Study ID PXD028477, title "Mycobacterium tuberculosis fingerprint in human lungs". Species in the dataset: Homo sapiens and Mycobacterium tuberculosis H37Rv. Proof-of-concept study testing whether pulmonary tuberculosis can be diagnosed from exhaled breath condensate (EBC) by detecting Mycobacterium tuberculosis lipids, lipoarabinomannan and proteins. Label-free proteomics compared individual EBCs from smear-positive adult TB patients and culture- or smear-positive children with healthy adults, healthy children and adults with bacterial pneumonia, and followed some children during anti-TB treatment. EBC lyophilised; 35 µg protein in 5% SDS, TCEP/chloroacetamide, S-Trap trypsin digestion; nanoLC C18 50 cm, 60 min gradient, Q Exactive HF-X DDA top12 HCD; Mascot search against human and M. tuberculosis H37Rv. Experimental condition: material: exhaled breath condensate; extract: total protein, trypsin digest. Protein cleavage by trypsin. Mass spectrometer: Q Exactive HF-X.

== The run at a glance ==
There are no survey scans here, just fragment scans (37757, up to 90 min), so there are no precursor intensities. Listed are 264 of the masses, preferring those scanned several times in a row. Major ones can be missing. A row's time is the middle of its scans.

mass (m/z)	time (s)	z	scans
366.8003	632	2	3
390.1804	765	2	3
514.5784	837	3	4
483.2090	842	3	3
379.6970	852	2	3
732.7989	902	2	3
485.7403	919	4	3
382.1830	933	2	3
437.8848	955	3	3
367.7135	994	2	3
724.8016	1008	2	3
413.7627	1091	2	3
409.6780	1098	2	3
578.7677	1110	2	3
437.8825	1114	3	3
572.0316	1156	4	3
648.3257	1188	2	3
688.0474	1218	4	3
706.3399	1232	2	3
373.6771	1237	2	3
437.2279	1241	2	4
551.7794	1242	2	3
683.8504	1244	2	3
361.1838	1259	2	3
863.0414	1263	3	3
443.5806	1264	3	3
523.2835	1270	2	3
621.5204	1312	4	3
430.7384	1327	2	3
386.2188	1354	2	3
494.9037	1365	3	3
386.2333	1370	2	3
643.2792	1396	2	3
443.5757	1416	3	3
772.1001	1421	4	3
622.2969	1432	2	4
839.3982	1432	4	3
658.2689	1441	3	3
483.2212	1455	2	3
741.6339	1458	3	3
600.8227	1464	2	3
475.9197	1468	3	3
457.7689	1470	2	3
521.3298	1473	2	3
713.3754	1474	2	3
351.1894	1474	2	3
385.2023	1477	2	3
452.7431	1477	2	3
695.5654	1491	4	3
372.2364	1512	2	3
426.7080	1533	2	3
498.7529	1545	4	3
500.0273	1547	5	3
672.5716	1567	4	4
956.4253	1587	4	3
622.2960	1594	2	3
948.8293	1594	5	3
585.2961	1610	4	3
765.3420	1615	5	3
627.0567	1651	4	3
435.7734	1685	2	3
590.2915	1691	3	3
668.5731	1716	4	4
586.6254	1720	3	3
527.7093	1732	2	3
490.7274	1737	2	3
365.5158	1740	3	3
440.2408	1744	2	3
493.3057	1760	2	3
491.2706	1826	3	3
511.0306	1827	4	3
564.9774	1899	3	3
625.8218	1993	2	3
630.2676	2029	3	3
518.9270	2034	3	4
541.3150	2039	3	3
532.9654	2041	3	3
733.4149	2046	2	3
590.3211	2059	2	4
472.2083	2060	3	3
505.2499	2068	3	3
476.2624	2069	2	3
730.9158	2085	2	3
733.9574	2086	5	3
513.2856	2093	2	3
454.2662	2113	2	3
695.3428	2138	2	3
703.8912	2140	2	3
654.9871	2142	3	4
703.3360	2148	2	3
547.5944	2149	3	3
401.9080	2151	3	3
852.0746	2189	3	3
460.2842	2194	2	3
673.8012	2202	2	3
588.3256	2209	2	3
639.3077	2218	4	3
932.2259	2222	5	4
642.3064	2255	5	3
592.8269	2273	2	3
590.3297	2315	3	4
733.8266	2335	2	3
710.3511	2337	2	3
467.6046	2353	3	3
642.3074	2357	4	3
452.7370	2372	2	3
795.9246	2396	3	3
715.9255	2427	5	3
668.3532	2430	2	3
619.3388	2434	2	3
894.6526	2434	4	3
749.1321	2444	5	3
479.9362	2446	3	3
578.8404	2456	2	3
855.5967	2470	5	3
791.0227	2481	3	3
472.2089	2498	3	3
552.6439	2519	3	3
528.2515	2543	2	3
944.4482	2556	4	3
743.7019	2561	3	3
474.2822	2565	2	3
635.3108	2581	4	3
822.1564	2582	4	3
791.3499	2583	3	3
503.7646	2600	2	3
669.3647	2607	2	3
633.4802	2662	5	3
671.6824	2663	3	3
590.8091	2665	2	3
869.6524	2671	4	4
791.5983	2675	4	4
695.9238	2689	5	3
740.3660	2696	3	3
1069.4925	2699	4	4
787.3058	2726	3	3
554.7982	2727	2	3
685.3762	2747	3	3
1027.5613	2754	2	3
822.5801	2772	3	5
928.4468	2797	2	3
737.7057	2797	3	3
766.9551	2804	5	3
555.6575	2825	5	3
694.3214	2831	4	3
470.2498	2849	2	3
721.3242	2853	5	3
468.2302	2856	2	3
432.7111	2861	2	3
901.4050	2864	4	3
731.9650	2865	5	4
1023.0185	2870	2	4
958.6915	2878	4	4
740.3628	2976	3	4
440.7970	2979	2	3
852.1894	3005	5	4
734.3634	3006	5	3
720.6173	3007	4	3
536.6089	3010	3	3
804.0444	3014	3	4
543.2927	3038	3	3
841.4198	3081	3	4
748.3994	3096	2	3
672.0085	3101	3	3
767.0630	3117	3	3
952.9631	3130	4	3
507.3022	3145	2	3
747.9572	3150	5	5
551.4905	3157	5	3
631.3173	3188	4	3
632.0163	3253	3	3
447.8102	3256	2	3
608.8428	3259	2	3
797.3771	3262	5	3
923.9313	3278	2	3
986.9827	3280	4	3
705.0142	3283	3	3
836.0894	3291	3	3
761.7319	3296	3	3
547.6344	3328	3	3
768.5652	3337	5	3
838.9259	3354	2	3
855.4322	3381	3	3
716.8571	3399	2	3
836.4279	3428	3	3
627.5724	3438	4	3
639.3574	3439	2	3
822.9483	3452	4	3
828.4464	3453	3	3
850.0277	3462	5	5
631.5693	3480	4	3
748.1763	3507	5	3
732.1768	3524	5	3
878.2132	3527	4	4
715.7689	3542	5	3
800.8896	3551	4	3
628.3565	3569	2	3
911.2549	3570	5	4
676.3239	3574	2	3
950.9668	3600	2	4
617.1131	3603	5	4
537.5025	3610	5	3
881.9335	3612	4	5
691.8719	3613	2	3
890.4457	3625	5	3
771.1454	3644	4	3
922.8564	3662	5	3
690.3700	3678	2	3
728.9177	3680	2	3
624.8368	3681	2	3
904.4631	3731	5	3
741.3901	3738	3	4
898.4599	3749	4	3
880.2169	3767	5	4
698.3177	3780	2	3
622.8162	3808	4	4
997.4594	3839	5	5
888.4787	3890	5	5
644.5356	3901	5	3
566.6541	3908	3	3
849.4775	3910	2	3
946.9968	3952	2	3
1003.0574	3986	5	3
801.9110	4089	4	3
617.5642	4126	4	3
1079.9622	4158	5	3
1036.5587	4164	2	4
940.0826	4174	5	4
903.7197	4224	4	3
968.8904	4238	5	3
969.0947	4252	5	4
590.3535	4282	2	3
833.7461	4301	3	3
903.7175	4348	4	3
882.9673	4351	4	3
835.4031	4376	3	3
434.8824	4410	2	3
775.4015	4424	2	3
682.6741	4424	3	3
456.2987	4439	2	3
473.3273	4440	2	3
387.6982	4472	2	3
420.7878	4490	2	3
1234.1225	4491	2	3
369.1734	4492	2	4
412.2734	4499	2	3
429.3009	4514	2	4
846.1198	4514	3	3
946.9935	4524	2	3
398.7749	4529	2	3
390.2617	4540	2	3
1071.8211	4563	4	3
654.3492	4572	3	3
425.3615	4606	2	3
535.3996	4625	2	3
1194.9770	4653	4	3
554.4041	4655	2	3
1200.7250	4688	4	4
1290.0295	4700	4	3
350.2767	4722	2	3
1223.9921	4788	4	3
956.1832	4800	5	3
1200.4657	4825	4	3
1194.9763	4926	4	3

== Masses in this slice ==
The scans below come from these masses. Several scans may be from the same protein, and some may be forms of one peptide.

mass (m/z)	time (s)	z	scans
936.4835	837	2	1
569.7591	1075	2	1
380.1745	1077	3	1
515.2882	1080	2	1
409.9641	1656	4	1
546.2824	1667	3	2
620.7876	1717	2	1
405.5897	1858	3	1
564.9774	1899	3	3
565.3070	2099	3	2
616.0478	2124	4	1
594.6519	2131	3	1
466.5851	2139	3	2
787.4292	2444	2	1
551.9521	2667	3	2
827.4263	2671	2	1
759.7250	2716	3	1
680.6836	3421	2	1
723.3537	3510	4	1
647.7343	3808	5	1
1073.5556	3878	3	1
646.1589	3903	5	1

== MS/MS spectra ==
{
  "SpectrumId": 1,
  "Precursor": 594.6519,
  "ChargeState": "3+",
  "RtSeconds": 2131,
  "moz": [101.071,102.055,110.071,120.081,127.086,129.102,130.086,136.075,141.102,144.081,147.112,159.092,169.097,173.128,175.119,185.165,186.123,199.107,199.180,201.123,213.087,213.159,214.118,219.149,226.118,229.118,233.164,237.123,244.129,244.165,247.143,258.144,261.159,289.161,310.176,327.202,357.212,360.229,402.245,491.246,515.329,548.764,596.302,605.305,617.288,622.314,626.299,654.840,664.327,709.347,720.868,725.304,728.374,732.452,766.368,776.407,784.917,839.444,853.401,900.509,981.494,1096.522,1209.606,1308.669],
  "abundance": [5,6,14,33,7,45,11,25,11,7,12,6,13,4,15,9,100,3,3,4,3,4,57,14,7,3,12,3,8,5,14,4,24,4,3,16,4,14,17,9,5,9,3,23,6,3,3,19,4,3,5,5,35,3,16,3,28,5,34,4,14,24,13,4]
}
Assignments: 147.112 = y1 +K; 622.314 = y5; 709.347 = y6 +S; 766.368 = y7 +G; 853.401 = y8 +S; 981.494 = y9 +K; 491.246 = y9^2+; 1096.522 = y10 +D; 548.764 = y10^2+; 1209.606 = y11 +I; 605.305 = y11^2+; 1308.669 = y12 +V; 654.840 = y12^2+; 728.374 = y13^2+ +F; 784.917 = y14^2+ +I; 214.118 = b2 +NV; 327.202 = b3 +I; 129.102 = y1-H2O; 130.086 = y1-NH3; 596.302 = y11-H2O^2+; 776.407 = y14-NH3^2+; 310.176 = b3-NH3; 186.123 = a2; 185.165 = internal VI-CO; 201.123 = internal ID-CO; 213.159 = internal VI; 219.149 = internal FV-CO; 229.118 = internal ID; 233.164 = internal IF-CO; 244.129 = internal DK; 247.143 = internal FV; 261.159 = internal IF; 357.212 = internal IDK; 360.229 = internal VIF; 120.081 = Imm-F
Best hit: NVIFVIDKSGSMMGRK (confidence 99%)

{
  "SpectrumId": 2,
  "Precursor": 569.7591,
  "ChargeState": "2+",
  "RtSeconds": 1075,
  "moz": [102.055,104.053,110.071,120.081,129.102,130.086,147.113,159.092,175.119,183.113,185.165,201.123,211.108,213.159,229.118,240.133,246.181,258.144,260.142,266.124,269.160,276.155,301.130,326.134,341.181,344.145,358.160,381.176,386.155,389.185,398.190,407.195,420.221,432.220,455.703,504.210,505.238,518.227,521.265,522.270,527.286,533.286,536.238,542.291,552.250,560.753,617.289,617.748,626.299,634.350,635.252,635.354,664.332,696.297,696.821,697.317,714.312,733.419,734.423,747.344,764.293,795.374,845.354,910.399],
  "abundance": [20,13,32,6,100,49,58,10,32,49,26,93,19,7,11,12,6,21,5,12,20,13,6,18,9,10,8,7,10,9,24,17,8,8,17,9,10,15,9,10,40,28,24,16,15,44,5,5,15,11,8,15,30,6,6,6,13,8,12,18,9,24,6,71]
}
Assignments: 147.113 = y1 +K; 276.155 = y2 +E; 407.195 = y3 +M; 536.238 = y4 +E; 664.332 = y5 +K; 795.374 = y6 +M; 398.190 = y6^2+; 910.399 = y7 +D; 455.703 = y7^2+; 505.238 = y8^2+ +V; 229.118 = b2 +EV; 344.145 = b3 +D; 129.102 = y1-H2O; 130.086 = y1-NH3; 258.144 = y2-H2O; 389.185 = y3-H2O; 518.227 = y4-H2O; 211.108 = b2-H2O; 326.134 = b3-H2O; 714.312 = b6-H2O; 845.354 = b7-H2O; 102.055 = a1; 201.123 = a2; 560.753 = precursor-H2O^2+; 260.142 = internal MK; 504.210 = internal DMKE; 104.053 = Imm-M
Best hit: EVDMKEMEK (confidence 99%)

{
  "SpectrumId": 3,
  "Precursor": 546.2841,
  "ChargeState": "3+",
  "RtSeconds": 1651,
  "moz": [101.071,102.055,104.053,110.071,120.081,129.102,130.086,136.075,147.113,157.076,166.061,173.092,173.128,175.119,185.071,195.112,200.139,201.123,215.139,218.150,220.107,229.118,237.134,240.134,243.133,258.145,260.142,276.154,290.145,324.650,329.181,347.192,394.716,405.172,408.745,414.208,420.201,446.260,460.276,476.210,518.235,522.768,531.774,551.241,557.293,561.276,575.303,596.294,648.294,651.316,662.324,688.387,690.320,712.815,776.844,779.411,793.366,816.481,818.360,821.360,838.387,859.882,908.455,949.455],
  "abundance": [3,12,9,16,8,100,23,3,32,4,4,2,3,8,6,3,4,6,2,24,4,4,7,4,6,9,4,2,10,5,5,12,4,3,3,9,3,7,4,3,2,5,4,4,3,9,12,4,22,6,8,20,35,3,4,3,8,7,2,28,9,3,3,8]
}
Assignments: 147.113 = y1 +K; 218.150 = y2 +A; 347.192 = y3 +E; 446.260 = y4 +V; 575.303 = y5 +E; 688.387 = y6 +I; 816.481 = y7 +K; 408.745 = y7^2+; 414.208 = b3 +RQE; 561.276 = b4 +F; 690.320 = b5 +E; 821.360 = b6 +M; 949.455 = b7 +K; 531.774 = b8^2+ +I; 596.294 = b9^2+ +E; 129.102 = y1-H2O; 130.086 = y1-NH3; 200.139 = y2-H2O; 201.123 = y2-NH3; 329.181 = y3-H2O; 557.293 = y5-H2O; 522.768 = b8-H2O^2+; 662.324 = a5; 793.366 = a6; 215.139 = internal IE-CO; 229.118 = internal EV; 243.133 = internal IE; 260.142 = internal MK; 101.071 = Imm-Q; 102.055 = Imm-E; 104.053 = Imm-M; 120.081 = Imm-F
Best hit: RQEFEMKIEVEAK (confidence 99%)

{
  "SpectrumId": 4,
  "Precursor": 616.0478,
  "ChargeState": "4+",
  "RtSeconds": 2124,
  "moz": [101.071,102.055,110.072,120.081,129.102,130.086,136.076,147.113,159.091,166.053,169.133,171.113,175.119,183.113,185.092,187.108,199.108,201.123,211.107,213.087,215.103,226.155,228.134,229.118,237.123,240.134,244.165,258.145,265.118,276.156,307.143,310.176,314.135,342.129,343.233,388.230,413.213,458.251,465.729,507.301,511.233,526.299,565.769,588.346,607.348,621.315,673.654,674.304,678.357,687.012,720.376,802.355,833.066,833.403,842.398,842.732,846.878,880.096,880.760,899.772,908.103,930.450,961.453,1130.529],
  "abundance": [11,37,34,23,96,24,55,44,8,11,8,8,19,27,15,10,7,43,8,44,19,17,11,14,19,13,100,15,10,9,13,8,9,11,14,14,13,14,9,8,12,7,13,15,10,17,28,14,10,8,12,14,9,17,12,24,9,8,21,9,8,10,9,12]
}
Assignments: 147.113 = y1 +K; 307.143 = y2 +C[Carbamidomethyl]; 511.233 = y4 +GF; 802.355 = y6 +QY; 930.450 = y7 +K; 465.729 = y7^2+; 1130.529 = y9 +AE; 565.769 = y9^2+; 846.878 = y13^2+; 961.453 = y15^2+ +TK; 673.654 = y16^3+ +P; 229.118 = b2 +EV; 129.102 = y1-H2O; 130.086 = y1-NH3; 211.107 = b2-H2O; 310.176 = b3-H2O; 102.055 = a1; 201.123 = a2; 314.135 = internal DPT; 101.071 = Imm-Q; 120.081 = Imm-F; 136.076 = Imm-Y
Best hit: EVVDPTKC[Cysteinyl]NLLAEKQYGFC[Carbamidomethyl]K (confidence 85%)

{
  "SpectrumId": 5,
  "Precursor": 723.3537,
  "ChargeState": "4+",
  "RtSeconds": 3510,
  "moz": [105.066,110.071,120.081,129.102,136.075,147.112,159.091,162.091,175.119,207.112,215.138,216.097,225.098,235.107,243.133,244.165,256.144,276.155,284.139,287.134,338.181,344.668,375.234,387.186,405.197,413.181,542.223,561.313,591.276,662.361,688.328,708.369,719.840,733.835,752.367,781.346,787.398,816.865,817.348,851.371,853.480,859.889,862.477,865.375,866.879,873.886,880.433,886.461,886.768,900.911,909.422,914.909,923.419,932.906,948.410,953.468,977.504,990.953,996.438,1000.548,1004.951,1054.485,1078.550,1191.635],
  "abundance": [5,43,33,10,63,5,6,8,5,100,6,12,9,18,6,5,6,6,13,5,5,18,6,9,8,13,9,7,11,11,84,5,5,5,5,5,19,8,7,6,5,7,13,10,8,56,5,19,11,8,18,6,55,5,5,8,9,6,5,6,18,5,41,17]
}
Assignments: none made
Best hit: unassigned

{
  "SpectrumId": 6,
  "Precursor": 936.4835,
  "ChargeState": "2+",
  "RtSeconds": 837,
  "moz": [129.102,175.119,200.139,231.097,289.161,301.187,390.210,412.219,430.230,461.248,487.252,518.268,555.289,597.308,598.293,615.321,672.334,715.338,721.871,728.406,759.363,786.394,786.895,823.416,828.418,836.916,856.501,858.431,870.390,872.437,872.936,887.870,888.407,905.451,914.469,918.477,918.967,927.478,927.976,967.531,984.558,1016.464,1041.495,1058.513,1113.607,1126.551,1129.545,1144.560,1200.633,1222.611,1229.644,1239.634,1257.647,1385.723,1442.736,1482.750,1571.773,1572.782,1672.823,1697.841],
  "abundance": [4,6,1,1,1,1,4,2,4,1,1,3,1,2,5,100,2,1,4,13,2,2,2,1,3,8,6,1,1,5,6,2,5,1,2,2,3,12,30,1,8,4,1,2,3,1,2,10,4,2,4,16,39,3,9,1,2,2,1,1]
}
Assignments: 175.119 = y1 +R; 289.161 = y2 +N; 390.210 = y3 +T; 461.248 = y4 +A; 518.268 = y5 +G; 728.406 = y7 +IP; 856.501 = y8 +K; 984.558 = y9 +Q; 1113.607 = y10 +E; 1200.633 = y11 +S; 1385.723 = y13 +QG; 1442.736 = y14 +G; 721.871 = y14^2+; 1571.773 = y15 +E; 786.394 = y15^2+; 1672.823 = y16 +T; 836.916 = y16^2+; 872.437 = y17^2+ +A; 200.139 = b2 +KA; 301.187 = b3 +T; 430.230 = b4 +E; 487.252 = b5 +G; 672.334 = b7 +QG; 759.363 = b8 +S; 888.407 = b9 +E; 1016.464 = b10 +Q; 1144.560 = b11 +K; 1257.647 = b12 +I; 1482.750 = b15 +PGA; 1697.841 = b17 +TN; 967.531 = y9-NH3; 412.219 = b4-H2O; 870.390 = b9-H2O; 1126.551 = b11-H2O; 1239.634 = b12-H2O; 1229.644 = a12; 927.478 = precursor-H2O^2+; 927.976 = precursor-NH3^2+; 231.097 = internal TE; 786.895 = y15^2+ isotope; 872.936 = y17^2+ isotope; 1572.782 = y15 isotope
Best hit: KATEGQGSEQKIPGATNR (confidence 98%)

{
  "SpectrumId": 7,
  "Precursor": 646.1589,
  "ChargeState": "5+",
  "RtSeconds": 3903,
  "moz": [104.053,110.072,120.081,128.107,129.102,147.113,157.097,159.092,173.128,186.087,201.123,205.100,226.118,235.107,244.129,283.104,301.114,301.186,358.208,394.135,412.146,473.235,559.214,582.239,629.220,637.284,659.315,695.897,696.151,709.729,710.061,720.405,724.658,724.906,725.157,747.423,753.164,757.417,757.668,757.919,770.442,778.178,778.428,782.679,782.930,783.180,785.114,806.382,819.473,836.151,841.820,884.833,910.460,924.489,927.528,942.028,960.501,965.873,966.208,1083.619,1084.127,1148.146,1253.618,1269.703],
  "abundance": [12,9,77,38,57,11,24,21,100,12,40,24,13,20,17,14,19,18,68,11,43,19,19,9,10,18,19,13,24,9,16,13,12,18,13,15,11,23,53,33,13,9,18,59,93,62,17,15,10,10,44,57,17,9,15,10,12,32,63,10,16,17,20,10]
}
Assignments: 147.113 = y1 +K; 301.186 = y3 +PG; 358.208 = y4 +G; 473.235 = y5 +D; 659.315 = y6 +W; 806.382 = y7 +F; 709.729 = y19^3+; 747.423 = y20^3+ +L; 785.114 = y21^3+ +L; 841.820 = y23^3+ +GL; 884.833 = y24^3+ +E; 927.528 = y25^3+ +K; 965.873 = y26^3+ +D; 201.123 = b2 +VT; 129.102 = y1-H2O; 720.405 = b13-NH3^2+; 173.128 = a2; 104.053 = Imm-M; 120.081 = Imm-F; 159.092 = Imm-W; 710.061 = y19^3+ isotope; 966.208 = y26^3+ isotope
Best hit: VTMDKEGLLLLSRPDRVTIGLLFWDGPGK (confidence 99%)

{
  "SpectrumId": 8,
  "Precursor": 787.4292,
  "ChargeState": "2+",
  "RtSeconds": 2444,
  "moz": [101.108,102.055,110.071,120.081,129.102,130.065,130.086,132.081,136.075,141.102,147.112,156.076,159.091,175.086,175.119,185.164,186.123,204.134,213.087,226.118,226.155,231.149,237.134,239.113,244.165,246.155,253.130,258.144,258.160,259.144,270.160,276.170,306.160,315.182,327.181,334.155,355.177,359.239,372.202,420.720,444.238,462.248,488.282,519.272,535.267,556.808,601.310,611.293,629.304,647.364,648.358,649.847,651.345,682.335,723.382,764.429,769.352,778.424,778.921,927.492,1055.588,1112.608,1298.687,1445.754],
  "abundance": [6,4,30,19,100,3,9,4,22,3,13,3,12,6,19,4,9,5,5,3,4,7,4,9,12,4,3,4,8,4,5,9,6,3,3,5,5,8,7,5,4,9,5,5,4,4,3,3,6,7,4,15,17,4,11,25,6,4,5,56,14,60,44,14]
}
Assignments: 175.119 = y1 +R; 246.155 = y2 +A; 359.239 = y3 +I; 488.282 = y4 +E; 651.345 = y5 +Y; 764.429 = y6 +L; 927.492 = y7 +Y; 1055.588 = y8 +K; 1112.608 = y9 +G; 556.808 = y9^2+; 1298.687 = y10 +W; 649.847 = y10^2+; 1445.754 = y11 +F; 723.382 = y11^2+; 276.170 = b2 +KF; 462.248 = b3 +W; 519.272 = b4 +G; 647.364 = b5 +K; 258.160 = b2-H2O; 259.144 = b2-NH3; 444.238 = b3-H2O; 101.108 = a1; 778.424 = precursor-H2O^2+; 778.921 = precursor-NH3^2+; 186.123 = internal GK; 306.160 = internal FW-CO; 334.155 = internal FW; 372.202 = internal WGK; 535.267 = internal WGKY; 102.055 = Imm-E; 120.081 = Imm-F; 136.075 = Imm-Y; 159.091 = Imm-W
Best hit: KFWGKYLYEIAR (confidence 99%)

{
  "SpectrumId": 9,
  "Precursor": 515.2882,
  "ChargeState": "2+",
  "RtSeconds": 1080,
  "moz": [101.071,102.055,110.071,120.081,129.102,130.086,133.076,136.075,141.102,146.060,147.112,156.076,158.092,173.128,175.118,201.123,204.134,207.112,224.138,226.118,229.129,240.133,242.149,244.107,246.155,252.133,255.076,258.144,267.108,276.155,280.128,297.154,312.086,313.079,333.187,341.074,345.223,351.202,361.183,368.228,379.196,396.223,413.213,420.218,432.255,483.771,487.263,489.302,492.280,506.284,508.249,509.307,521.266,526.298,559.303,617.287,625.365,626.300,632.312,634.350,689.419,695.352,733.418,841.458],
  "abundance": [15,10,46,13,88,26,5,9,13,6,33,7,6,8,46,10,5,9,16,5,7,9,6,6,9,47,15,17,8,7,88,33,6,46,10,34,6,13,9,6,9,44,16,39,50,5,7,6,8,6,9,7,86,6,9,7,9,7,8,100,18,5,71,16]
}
Assignments: 175.118 = y1 +R; 246.155 = y2 +A; 333.187 = y3 +S; 521.266 = y5 +ST; 634.350 = y6 +L; 733.418 = y7 +V; 297.154 = b3 +KGQ[Ammonia-loss]; 396.223 = b4 +V; 509.307 = b5 +L; 158.092 = y1-NH3; 229.129 = y2-NH3; 252.133 = y5-H2O^2+; 280.128 = b3-NH3; 379.196 = b4-NH3; 492.280 = b5-NH3; 368.228 = a4; 506.284 = precursor-H2O^2+; 173.128 = internal LS-CO; 201.123 = internal LS
Best hit: KGQ[Ammonia-loss]VLSTSAR (confidence 75%)
Protein: Titin (TTN, Q8WZ42), if the peptide is right

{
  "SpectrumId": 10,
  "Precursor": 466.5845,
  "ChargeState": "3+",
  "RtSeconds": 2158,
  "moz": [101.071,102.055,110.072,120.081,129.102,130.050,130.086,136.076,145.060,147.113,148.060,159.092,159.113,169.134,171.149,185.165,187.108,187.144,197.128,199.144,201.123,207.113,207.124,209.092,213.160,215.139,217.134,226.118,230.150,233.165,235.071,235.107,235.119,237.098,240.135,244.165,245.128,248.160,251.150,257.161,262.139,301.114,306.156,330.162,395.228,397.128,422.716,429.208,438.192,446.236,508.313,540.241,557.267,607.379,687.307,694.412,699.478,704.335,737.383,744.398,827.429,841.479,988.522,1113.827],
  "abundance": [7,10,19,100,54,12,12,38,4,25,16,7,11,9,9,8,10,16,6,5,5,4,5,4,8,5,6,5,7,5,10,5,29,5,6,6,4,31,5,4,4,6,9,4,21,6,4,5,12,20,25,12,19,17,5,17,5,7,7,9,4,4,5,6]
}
Assignments: 147.113 = y1 +K; 248.160 = y2 +T; 395.228 = y3 +F; 508.313 = y4 +L; 607.379 = y5 +V; 694.412 = y6 +S; 841.479 = y7 +F; 257.161 = b2 +KQ; 429.208 = b4 +DG; 557.267 = b5 +Q; 704.335 = b6 +F; 129.102 = y1-H2O; 130.086 = y1-NH3; 230.150 = y2-H2O; 240.135 = b2-NH3; 540.241 = b5-NH3; 687.307 = b6-NH3; 159.113 = internal SV-CO; 185.165 = internal VL-CO; 187.108 = internal SV; 207.113 = internal FS-CO; 213.160 = internal VL; 235.107 = internal FS; 301.114 = internal QDG; 101.071 = Imm-Q
Best hit: KQDGQFSVLFTK (confidence 99%)

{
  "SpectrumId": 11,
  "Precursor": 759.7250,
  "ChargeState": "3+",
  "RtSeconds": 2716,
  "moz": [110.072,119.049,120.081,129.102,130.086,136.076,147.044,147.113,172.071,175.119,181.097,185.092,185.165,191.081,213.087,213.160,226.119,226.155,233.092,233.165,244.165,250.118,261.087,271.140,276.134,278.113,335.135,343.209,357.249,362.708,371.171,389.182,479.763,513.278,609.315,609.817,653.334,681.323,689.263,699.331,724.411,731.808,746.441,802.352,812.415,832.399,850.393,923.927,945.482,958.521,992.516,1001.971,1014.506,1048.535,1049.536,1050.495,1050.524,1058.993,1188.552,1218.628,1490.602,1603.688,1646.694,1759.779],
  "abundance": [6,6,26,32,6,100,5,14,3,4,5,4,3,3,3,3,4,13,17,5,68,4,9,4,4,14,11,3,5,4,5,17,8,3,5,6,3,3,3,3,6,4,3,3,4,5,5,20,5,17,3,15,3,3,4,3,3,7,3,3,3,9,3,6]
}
Assignments: 147.113 = y1 +K; 746.441 = y6; 958.521 = y8 +PD; 479.763 = y8^2+; 832.399 = b7; 945.482 = b8 +I; 129.102 = y1-H2O; 130.086 = y1-NH3; 1188.552 = b10-H2O; 233.165 = a2; 110.072 = Imm-H; 120.081 = Imm-F
Best hit: LFTFHADIC[Carbamidomethyl]TLPDTEKQIK (confidence 90%)

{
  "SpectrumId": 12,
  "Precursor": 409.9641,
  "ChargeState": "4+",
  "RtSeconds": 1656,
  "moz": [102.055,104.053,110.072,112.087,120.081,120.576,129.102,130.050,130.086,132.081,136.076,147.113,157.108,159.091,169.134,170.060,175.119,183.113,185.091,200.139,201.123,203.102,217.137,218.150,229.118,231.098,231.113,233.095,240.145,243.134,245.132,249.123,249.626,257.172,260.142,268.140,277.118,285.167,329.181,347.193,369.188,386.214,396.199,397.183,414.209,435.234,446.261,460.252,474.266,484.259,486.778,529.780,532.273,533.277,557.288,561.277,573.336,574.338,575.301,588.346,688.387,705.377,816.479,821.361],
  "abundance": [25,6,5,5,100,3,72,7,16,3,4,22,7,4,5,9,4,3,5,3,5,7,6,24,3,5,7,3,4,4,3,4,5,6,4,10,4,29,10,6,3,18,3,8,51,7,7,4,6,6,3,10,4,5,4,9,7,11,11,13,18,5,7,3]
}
Same neutral mass as scan 3, at another charge and at about the same time. The peaks in common include scan 3's b6, y1, y2, y3, y4, y5, y6 and y7.
Assignments: 147.113 = y1 +K; 218.150 = y2 +A; 347.193 = y3 +E; 446.261 = y4 +V; 575.301 = y5 +E; 688.387 = y6 +I; 816.479 = y7 +K; 474.266 = y8^2+ +M; 285.167 = b2 +RQ; 414.209 = b3 +E; 561.277 = b4 +F; 821.361 = b6 +EM; 129.102 = y1-H2O; 130.086 = y1-NH3; 200.139 = y2-H2O; 201.123 = y2-NH3; 329.181 = y3-H2O; 557.288 = y5-H2O; 529.780 = y9-H2O^2+; 268.140 = b2-NH3; 396.199 = b3-H2O; 397.183 = b3-NH3; 257.172 = a2; 386.214 = a3; 229.118 = internal EV; 243.134 = internal IE; 249.123 = internal EF-CO; 260.142 = internal MK; 277.118 = internal EF; 102.055 = Imm-E; 104.053 = Imm-M; 112.087 = Imm-R-NH3; 120.081 = Imm-F
Best hit: RQEFEMKIEVEAK (confidence 99%)

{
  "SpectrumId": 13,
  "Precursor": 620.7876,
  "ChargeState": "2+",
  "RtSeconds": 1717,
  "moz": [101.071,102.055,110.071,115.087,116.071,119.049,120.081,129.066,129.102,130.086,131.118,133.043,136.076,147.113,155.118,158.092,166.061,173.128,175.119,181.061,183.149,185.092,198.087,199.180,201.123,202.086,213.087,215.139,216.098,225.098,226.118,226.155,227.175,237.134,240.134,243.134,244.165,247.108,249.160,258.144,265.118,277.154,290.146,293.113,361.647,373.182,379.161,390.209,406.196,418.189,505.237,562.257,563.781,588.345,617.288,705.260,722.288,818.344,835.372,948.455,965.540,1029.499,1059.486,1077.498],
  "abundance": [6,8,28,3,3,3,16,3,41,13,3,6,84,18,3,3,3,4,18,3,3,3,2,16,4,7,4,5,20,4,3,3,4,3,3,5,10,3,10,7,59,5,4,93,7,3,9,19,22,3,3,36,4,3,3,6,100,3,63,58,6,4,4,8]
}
Assignments: 175.119 = y1 +R; 390.209 = y3 +NT; 505.237 = y4 +D; 562.257 = y5 +G; 722.288 = y6 +C[Carbamidomethyl]; 361.647 = y6^2+; 835.372 = y7 +L; 418.189 = y7^2+; 948.455 = y8 +L; 1077.498 = y9 +E; 293.113 = b2 +YE; 406.196 = b3 +L; 158.092 = y1-NH3; 373.182 = y3-NH3; 705.260 = y6-NH3; 818.344 = y7-NH3; 1059.486 = y9-H2O; 265.118 = a2; 198.087 = internal NT-H2O; 199.180 = internal LL-CO; 215.139 = internal EL-CO; 216.098 = internal NT; 227.175 = internal LL; 243.134 = internal EL; 102.055 = Imm-E; 133.043 = Imm-C(cam); 136.076 = Imm-Y
Best hit: YELLC[Carbamidomethyl]GDNTR (confidence 99%)

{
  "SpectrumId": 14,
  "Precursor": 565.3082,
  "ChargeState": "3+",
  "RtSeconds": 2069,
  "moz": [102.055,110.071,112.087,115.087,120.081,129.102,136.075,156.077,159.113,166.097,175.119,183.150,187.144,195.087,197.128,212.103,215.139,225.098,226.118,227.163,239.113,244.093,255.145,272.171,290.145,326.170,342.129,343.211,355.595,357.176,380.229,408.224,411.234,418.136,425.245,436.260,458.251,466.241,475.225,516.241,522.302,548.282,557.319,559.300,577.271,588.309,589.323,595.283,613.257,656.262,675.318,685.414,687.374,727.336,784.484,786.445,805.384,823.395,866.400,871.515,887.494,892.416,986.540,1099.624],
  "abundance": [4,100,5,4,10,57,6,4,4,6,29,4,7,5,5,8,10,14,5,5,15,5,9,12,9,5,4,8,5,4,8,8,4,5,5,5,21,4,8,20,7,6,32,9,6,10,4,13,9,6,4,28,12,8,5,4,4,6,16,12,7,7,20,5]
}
Assignments: 175.119 = y1 +R; 272.171 = y2 +P; 458.251 = y3 +W; 557.319 = y4 +V; 685.414 = y5 +K; 343.211 = y5^2+; 784.484 = y6 +V; 871.515 = y7 +S; 436.260 = y7^2+; 986.540 = y8 +D; 1099.624 = y9 +I; 239.113 = b2 +HT; 466.241 = b4 +LN; 595.283 = b5 +Q[Deamidated]; 823.395 = b7 +ID; 255.145 = y2-NH3; 577.271 = b5-H2O; 805.384 = b7-H2O; 892.416 = b8-H2O; 559.300 = precursor-H2O^3+; 187.144 = internal TL-CO; 197.128 = internal TL-H2O; 215.139 = internal TL; 244.093 = internal NQ[Deamidated]; 357.176 = internal LNQ[Deamidated]; 110.071 = Imm-H; 112.087 = Imm-R-NH3
Best hit: HTLNQ[Deamidated]IDSVKVWPR (confidence 80%) or HTLN[Deamidated]QIDSVKVWPR (confidence 15%)

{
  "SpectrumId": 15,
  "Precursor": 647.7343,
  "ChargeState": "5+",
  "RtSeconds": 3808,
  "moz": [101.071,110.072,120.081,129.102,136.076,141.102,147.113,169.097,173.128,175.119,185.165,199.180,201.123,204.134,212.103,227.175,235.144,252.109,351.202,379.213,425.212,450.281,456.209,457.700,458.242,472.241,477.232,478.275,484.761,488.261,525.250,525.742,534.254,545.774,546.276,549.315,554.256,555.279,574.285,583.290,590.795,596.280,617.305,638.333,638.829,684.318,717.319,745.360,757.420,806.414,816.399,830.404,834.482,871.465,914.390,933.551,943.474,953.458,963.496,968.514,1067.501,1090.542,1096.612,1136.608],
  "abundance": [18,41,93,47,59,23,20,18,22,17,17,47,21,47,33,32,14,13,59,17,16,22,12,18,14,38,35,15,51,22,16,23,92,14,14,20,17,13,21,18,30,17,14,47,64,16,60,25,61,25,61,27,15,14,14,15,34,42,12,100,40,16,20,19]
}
Assignments: 175.119 = y1 +R; 757.420 = y6; 379.213 = y6^2+; 871.465 = y7 +N; 968.514 = y8 +P; 484.761 = y8^2+; 1136.608 = y10 +PA; 169.097 = b2 +AP; 456.209 = b5 +SAE; 555.279 = b6 +V; 684.318 = b7 +E; 914.390 = b9-H2O; 141.102 = a2; 101.071 = Imm-Q; 110.072 = Imm-H; 136.076 = Imm-Y
Best hit: APSAEVEM[Oxidation]TAYVILAHVTAQPAPNPEDLKR (confidence 90%)

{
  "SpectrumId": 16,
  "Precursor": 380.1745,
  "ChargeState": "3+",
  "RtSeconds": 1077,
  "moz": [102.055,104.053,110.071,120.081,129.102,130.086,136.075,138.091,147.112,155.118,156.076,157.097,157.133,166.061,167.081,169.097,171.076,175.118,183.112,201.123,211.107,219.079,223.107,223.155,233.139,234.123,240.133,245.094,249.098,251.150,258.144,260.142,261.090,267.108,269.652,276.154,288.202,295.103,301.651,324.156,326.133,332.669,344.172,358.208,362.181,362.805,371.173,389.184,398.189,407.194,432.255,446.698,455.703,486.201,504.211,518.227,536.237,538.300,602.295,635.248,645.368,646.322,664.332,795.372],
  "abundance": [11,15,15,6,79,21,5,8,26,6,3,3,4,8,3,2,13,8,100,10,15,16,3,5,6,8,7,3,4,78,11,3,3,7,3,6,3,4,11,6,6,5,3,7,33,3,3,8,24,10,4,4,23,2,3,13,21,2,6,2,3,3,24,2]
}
Same neutral mass as scan 2, in a different charge state and at about the same time. Recurring here: scan 2's y1, y2, y3, y4, y5, y6, y6^2+ and y7^2+.
Assignments: 147.112 = y1 +K; 276.154 = y2 +E; 407.194 = y3 +M; 536.237 = y4 +E; 664.332 = y5 +K; 332.669 = y5^2+; 795.372 = y6 +M; 398.189 = y6^2+; 455.703 = y7^2+ +D; 129.102 = y1-H2O; 130.086 = y1-NH3; 258.144 = y2-H2O; 389.184 = y3-H2O; 518.227 = y4-H2O; 646.322 = y5-H2O; 324.156 = y5-NH3^2+; 446.698 = y7-H2O^2+; 211.107 = b2-H2O; 326.133 = b3-H2O; 102.055 = a1; 201.123 = a2; 504.211 = internal DMKE; 104.053 = Imm-M
Best hit: EVDMKEMEK (confidence 99%)

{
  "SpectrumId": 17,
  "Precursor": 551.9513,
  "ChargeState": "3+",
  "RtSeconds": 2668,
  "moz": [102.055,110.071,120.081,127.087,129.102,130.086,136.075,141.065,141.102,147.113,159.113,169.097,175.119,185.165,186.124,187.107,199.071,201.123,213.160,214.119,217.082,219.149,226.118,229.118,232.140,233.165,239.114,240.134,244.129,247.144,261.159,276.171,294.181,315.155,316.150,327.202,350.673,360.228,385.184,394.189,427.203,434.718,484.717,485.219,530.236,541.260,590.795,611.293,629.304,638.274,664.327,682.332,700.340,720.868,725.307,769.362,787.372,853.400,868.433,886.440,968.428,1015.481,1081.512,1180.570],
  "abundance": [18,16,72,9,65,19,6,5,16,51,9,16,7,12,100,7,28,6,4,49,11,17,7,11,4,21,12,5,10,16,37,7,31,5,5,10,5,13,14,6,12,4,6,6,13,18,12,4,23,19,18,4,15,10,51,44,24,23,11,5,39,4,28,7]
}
Relative to scan 1, this peptide measures about 128.10 Da lighter. Shared peaks include that scan's b2 and b3. Moved by the same mass, divided by the ion's charge: that scan's y7 to 638.274 (y6 here), y8 to 725.307 (y7 here), y9 to 853.400 (y8 here), y9^2+ to 427.203 (y8^2+ here), y10 to 968.428 (y9 here).
Assignments: 175.119 = y1 +R; 232.140 = y2 +G; 638.274 = y6; 725.307 = y7 +S; 853.400 = y8 +K; 427.203 = y8^2+; 968.428 = y9 +D; 484.717 = y9^2+; 1081.512 = y10 +I; 541.260 = y10^2+; 1180.570 = y11 +V; 590.795 = y11^2+; 664.327 = y12^2+ +F; 720.868 = y13^2+ +I; 214.119 = b2 +NV; 327.202 = b3 +I; 186.124 = a2; 185.165 = internal VI-CO; 201.123 = internal ID-CO; 213.160 = internal VI; 219.149 = internal FV-CO; 229.118 = internal ID; 233.165 = internal IF-CO; 244.129 = internal DK; 247.144 = internal FV; 261.159 = internal IF; 360.228 = internal VIF; 120.081 = Imm-F; 485.219 = y9^2+ isotope
Best hit: NVIFVIDKSGSMMGR (confidence 99%)

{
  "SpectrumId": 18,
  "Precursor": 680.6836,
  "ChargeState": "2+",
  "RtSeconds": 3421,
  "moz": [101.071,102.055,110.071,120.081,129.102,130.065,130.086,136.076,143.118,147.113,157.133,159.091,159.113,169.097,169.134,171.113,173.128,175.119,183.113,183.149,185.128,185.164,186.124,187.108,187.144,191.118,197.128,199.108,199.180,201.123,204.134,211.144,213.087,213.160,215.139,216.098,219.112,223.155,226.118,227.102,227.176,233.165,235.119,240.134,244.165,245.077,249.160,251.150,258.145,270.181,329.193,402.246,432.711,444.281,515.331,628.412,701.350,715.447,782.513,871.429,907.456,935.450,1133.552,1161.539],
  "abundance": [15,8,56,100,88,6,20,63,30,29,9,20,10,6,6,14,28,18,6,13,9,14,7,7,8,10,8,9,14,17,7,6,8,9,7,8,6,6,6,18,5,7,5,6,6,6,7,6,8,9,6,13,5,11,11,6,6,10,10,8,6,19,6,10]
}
Assignments: none made
Best hit: no peptide assigned

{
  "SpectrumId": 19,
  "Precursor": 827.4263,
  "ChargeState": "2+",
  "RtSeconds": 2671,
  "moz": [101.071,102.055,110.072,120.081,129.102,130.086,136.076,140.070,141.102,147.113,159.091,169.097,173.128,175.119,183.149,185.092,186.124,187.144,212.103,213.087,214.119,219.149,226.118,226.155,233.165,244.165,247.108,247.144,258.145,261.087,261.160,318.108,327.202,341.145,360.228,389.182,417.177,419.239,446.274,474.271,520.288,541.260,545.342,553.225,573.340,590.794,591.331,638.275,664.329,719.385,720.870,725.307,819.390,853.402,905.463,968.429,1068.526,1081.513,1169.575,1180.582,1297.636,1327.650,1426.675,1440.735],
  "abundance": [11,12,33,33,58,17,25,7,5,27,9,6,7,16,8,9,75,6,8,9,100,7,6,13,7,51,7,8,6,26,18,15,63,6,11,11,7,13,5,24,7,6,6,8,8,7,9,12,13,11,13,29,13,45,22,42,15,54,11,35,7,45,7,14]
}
Same neutral mass as scan 17, in a different charge state and at about the same time. The peaks in common include that scan's y8, y9, y10, y10^2+, y11, y11^2+, y12^2+ and y13^2+.
Assignments: 175.119 = y1 +R; 638.275 = y6; 725.307 = y7 +S; 853.402 = y8 +K; 968.429 = y9 +D; 1081.513 = y10 +I; 541.260 = y10^2+; 1180.582 = y11 +V; 590.794 = y11^2+; 1327.650 = y12 +F; 664.329 = y12^2+; 1440.735 = y13 +I; 720.870 = y13^2+; 214.119 = b2 +NV; 327.202 = b3 +I; 474.271 = b4 +F; 573.340 = b5 +V; 186.124 = a2; 446.274 = a4; 545.342 = a5; 219.149 = internal FV-CO; 233.165 = internal IF-CO; 247.144 = internal FV; 261.160 = internal IF; 360.228 = internal VIF; 120.081 = Imm-F
Best hit: NVIFVIDKSGSMMGR (confidence 99%)

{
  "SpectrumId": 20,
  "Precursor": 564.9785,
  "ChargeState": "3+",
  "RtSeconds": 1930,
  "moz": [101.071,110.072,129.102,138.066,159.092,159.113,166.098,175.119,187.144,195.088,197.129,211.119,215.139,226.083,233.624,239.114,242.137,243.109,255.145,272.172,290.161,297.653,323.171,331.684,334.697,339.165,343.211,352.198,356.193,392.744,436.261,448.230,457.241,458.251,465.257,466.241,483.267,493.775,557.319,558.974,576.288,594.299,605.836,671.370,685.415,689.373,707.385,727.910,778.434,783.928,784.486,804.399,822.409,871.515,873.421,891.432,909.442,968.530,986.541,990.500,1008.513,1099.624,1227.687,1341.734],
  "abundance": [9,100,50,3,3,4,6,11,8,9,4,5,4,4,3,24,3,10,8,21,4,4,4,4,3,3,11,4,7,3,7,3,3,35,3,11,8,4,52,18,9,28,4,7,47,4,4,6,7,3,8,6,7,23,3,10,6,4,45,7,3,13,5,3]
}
Assignments: 175.119 = y1 +R; 272.172 = y2 +P; 458.251 = y3 +W; 557.319 = y4 +V; 685.415 = y5 +K; 343.211 = y5^2+; 784.486 = y6 +V; 392.744 = y6^2+; 871.515 = y7 +S; 436.261 = y7^2+; 986.541 = y8 +D; 493.775 = y8^2+; 1099.624 = y9 +I; 1227.687 = y10 +Q; 1341.734 = y11 +N; 671.370 = y11^2+; 727.910 = y12^2+ +L; 778.434 = y13^2+ +T; 239.114 = b2 +HT; 352.198 = b3 +L; 466.241 = b4 +N; 233.624 = b4^2+; 594.299 = b5 +Q; 297.653 = b5^2+; 707.385 = b6 +I; 822.409 = b7 +D; 909.442 = b8 +S; 1008.513 = b9 +V; 255.145 = y2-NH3; 334.697 = y5-NH3^2+; 968.530 = y8-H2O; 605.836 = y10-NH3^2+; 448.230 = b4-H2O; 576.288 = b5-H2O; 689.373 = b6-H2O; 804.399 = b7-H2O; 891.432 = b8-H2O; 990.500 = b9-H2O; 211.119 = a2; 558.974 = precursor-H2O^3+; 187.144 = internal TL-CO; 197.129 = internal TL-H2O; 215.139 = internal TL; 243.109 = internal NQ; 356.193 = internal LNQ; 457.241 = internal TLNQ; 101.071 = Imm-Q; 110.072 = Imm-H; 159.092 = Imm-W
Best hit: HTLNQIDSVKVWPR (confidence 99%)

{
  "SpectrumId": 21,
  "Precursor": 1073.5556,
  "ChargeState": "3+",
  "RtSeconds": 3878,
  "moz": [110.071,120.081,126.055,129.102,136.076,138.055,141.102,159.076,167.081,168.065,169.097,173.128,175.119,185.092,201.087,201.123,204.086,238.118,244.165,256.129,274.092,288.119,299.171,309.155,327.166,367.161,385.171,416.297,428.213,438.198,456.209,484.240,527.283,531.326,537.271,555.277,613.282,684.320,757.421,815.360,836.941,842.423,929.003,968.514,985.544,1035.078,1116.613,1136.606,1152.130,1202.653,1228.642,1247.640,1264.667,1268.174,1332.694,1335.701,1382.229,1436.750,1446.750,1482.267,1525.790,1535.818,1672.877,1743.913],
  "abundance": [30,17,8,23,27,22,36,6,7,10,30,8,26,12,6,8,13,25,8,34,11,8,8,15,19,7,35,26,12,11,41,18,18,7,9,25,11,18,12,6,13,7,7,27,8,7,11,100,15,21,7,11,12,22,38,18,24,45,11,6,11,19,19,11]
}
Relative to scan 15, the neutral mass is about 15.99 Da lighter. Shared peaks include that scan's b2, b5, b6, b7, y1, y6, y8 and y10.
Assignments: 175.119 = y1 +R; 416.297 = y3 +LK; 531.326 = y4 +D; 757.421 = y6 +PE; 968.514 = y8 +PN; 1136.606 = y10 +PA; 1264.667 = y11 +Q; 1335.701 = y12 +A; 1436.750 = y13 +T; 1535.818 = y14 +V; 1672.877 = y15 +H; 836.941 = y15^2+; 1743.913 = y16 +A; 929.003 = y17^2+ +L; 985.544 = y18^2+ +I; 1035.078 = y19^2+ +V; 1116.613 = y20^2+ +Y; 1152.130 = y21^2+ +A; 1202.653 = y22^2+ +T; 1268.174 = y23^2+ +M; 1332.694 = y24^2+ +E; 1382.229 = y25^2+ +V; 1446.750 = y26^2+ +E; 1482.267 = y27^2+ +A; 1525.790 = y28^2+ +S; 169.097 = b2 +AP; 256.129 = b3 +S; 327.166 = b4 +A; 456.209 = b5 +E; 555.277 = b6 +V; 684.320 = b7 +E; 815.360 = b8 +M; 842.423 = b16^2+; 1247.640 = y11-NH3; 238.118 = b3-H2O; 309.155 = b4-H2O; 438.198 = b5-H2O; 537.271 = b6-H2O; 141.102 = a2; 299.171 = a4; 428.213 = a5; 527.283 = a6; 159.076 = internal SA; 167.081 = internal PS-H2O; 173.128 = internal VT-CO; 185.092 = internal PS; 201.087 = internal AE; 201.123 = internal VT; 288.119 = internal SAE; 385.171 = internal PSAE; 484.240 = internal PSAEV; 613.282 = internal PSAEVE; 110.071 = Imm-H; 136.076 = Imm-Y
Best hit: APSAEVEMTAYVILAHVTAQPAPNPEDLKR (confidence 99%)

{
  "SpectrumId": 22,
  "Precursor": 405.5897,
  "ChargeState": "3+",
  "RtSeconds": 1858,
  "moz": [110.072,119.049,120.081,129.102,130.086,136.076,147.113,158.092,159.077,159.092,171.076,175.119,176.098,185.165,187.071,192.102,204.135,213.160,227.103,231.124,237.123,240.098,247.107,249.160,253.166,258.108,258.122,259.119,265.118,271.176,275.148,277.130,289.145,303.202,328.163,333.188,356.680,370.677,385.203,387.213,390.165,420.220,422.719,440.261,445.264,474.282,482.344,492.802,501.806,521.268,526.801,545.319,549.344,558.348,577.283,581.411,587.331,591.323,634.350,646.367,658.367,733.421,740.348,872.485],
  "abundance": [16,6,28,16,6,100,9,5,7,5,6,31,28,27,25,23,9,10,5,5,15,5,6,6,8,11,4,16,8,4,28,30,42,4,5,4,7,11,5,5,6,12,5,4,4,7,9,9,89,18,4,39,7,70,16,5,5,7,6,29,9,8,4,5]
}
Assignments: 147.113 = y1 +K; 545.319 = y4 +LE[Carbamidomethyl]V; 733.421 = y6 +TS; 445.264 = y7^2+ +R; 501.806 = y8^2+ +L; 558.348 = y9^2+ +I; 213.160 = b2 +VI; 482.344 = b4 +LR; 129.102 = y1-H2O; 130.086 = y1-NH3; 872.485 = y7-NH3; 492.802 = y8-H2O^2+; 549.344 = y9-H2O^2+; 185.165 = a2
Best hit: VILRTSLE[Carbamidomethyl]VK (confidence 40%) or VILRTSLEVK[Carbamidomethyl] (confidence 15%)
Protein: Titin (TTN, Q8WZ42), if the peptide is right

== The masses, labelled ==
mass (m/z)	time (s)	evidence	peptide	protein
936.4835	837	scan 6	KATEGQGSEQKIPGATNR	-
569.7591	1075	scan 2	EVDMKEMEK	-
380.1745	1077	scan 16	EVDMKEMEK	-
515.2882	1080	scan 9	KGQ[Ammonia-loss]VLSTSAR (uncertain)	TTN, if the peptide is right
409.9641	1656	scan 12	RQEFEMKIEVEAK	-
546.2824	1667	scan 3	RQEFEMKIEVEAK	-
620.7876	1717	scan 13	YELLC[Carbamidomethyl]GDNTR	-
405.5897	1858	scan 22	VILRTSLE[Carbamidomethyl]VK (only a guess)	TTN, if the peptide is right
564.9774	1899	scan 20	HTLNQIDSVKVWPR	-
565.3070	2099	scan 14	HTLNQ[Deamidated]IDSVKVWPR (site uncertain)	-
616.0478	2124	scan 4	EVVDPTKC[Cysteinyl]NLLAEKQYGFC[Carbamidomethyl]K	-
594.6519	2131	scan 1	NVIFVIDKSGSMMGRK	-
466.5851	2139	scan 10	KQDGQFSVLFTK	-
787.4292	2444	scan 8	KFWGKYLYEIAR	-
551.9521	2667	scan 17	NVIFVIDKSGSMMGR	-
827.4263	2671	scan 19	NVIFVIDKSGSMMGR	-
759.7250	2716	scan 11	LFTFHADIC[Carbamidomethyl]TLPDTEKQIK	-
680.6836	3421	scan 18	unknown	-
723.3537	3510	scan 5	unknown	-
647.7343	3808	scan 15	APSAEVEM[Oxidation]TAYVILAHVTAQPAPNPEDLKR	-
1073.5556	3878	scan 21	APSAEVEMTAYVILAHVTAQPAPNPEDLKR	-
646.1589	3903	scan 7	VTMDKEGLLLLSRPDRVTIGLLFWDGPGK	-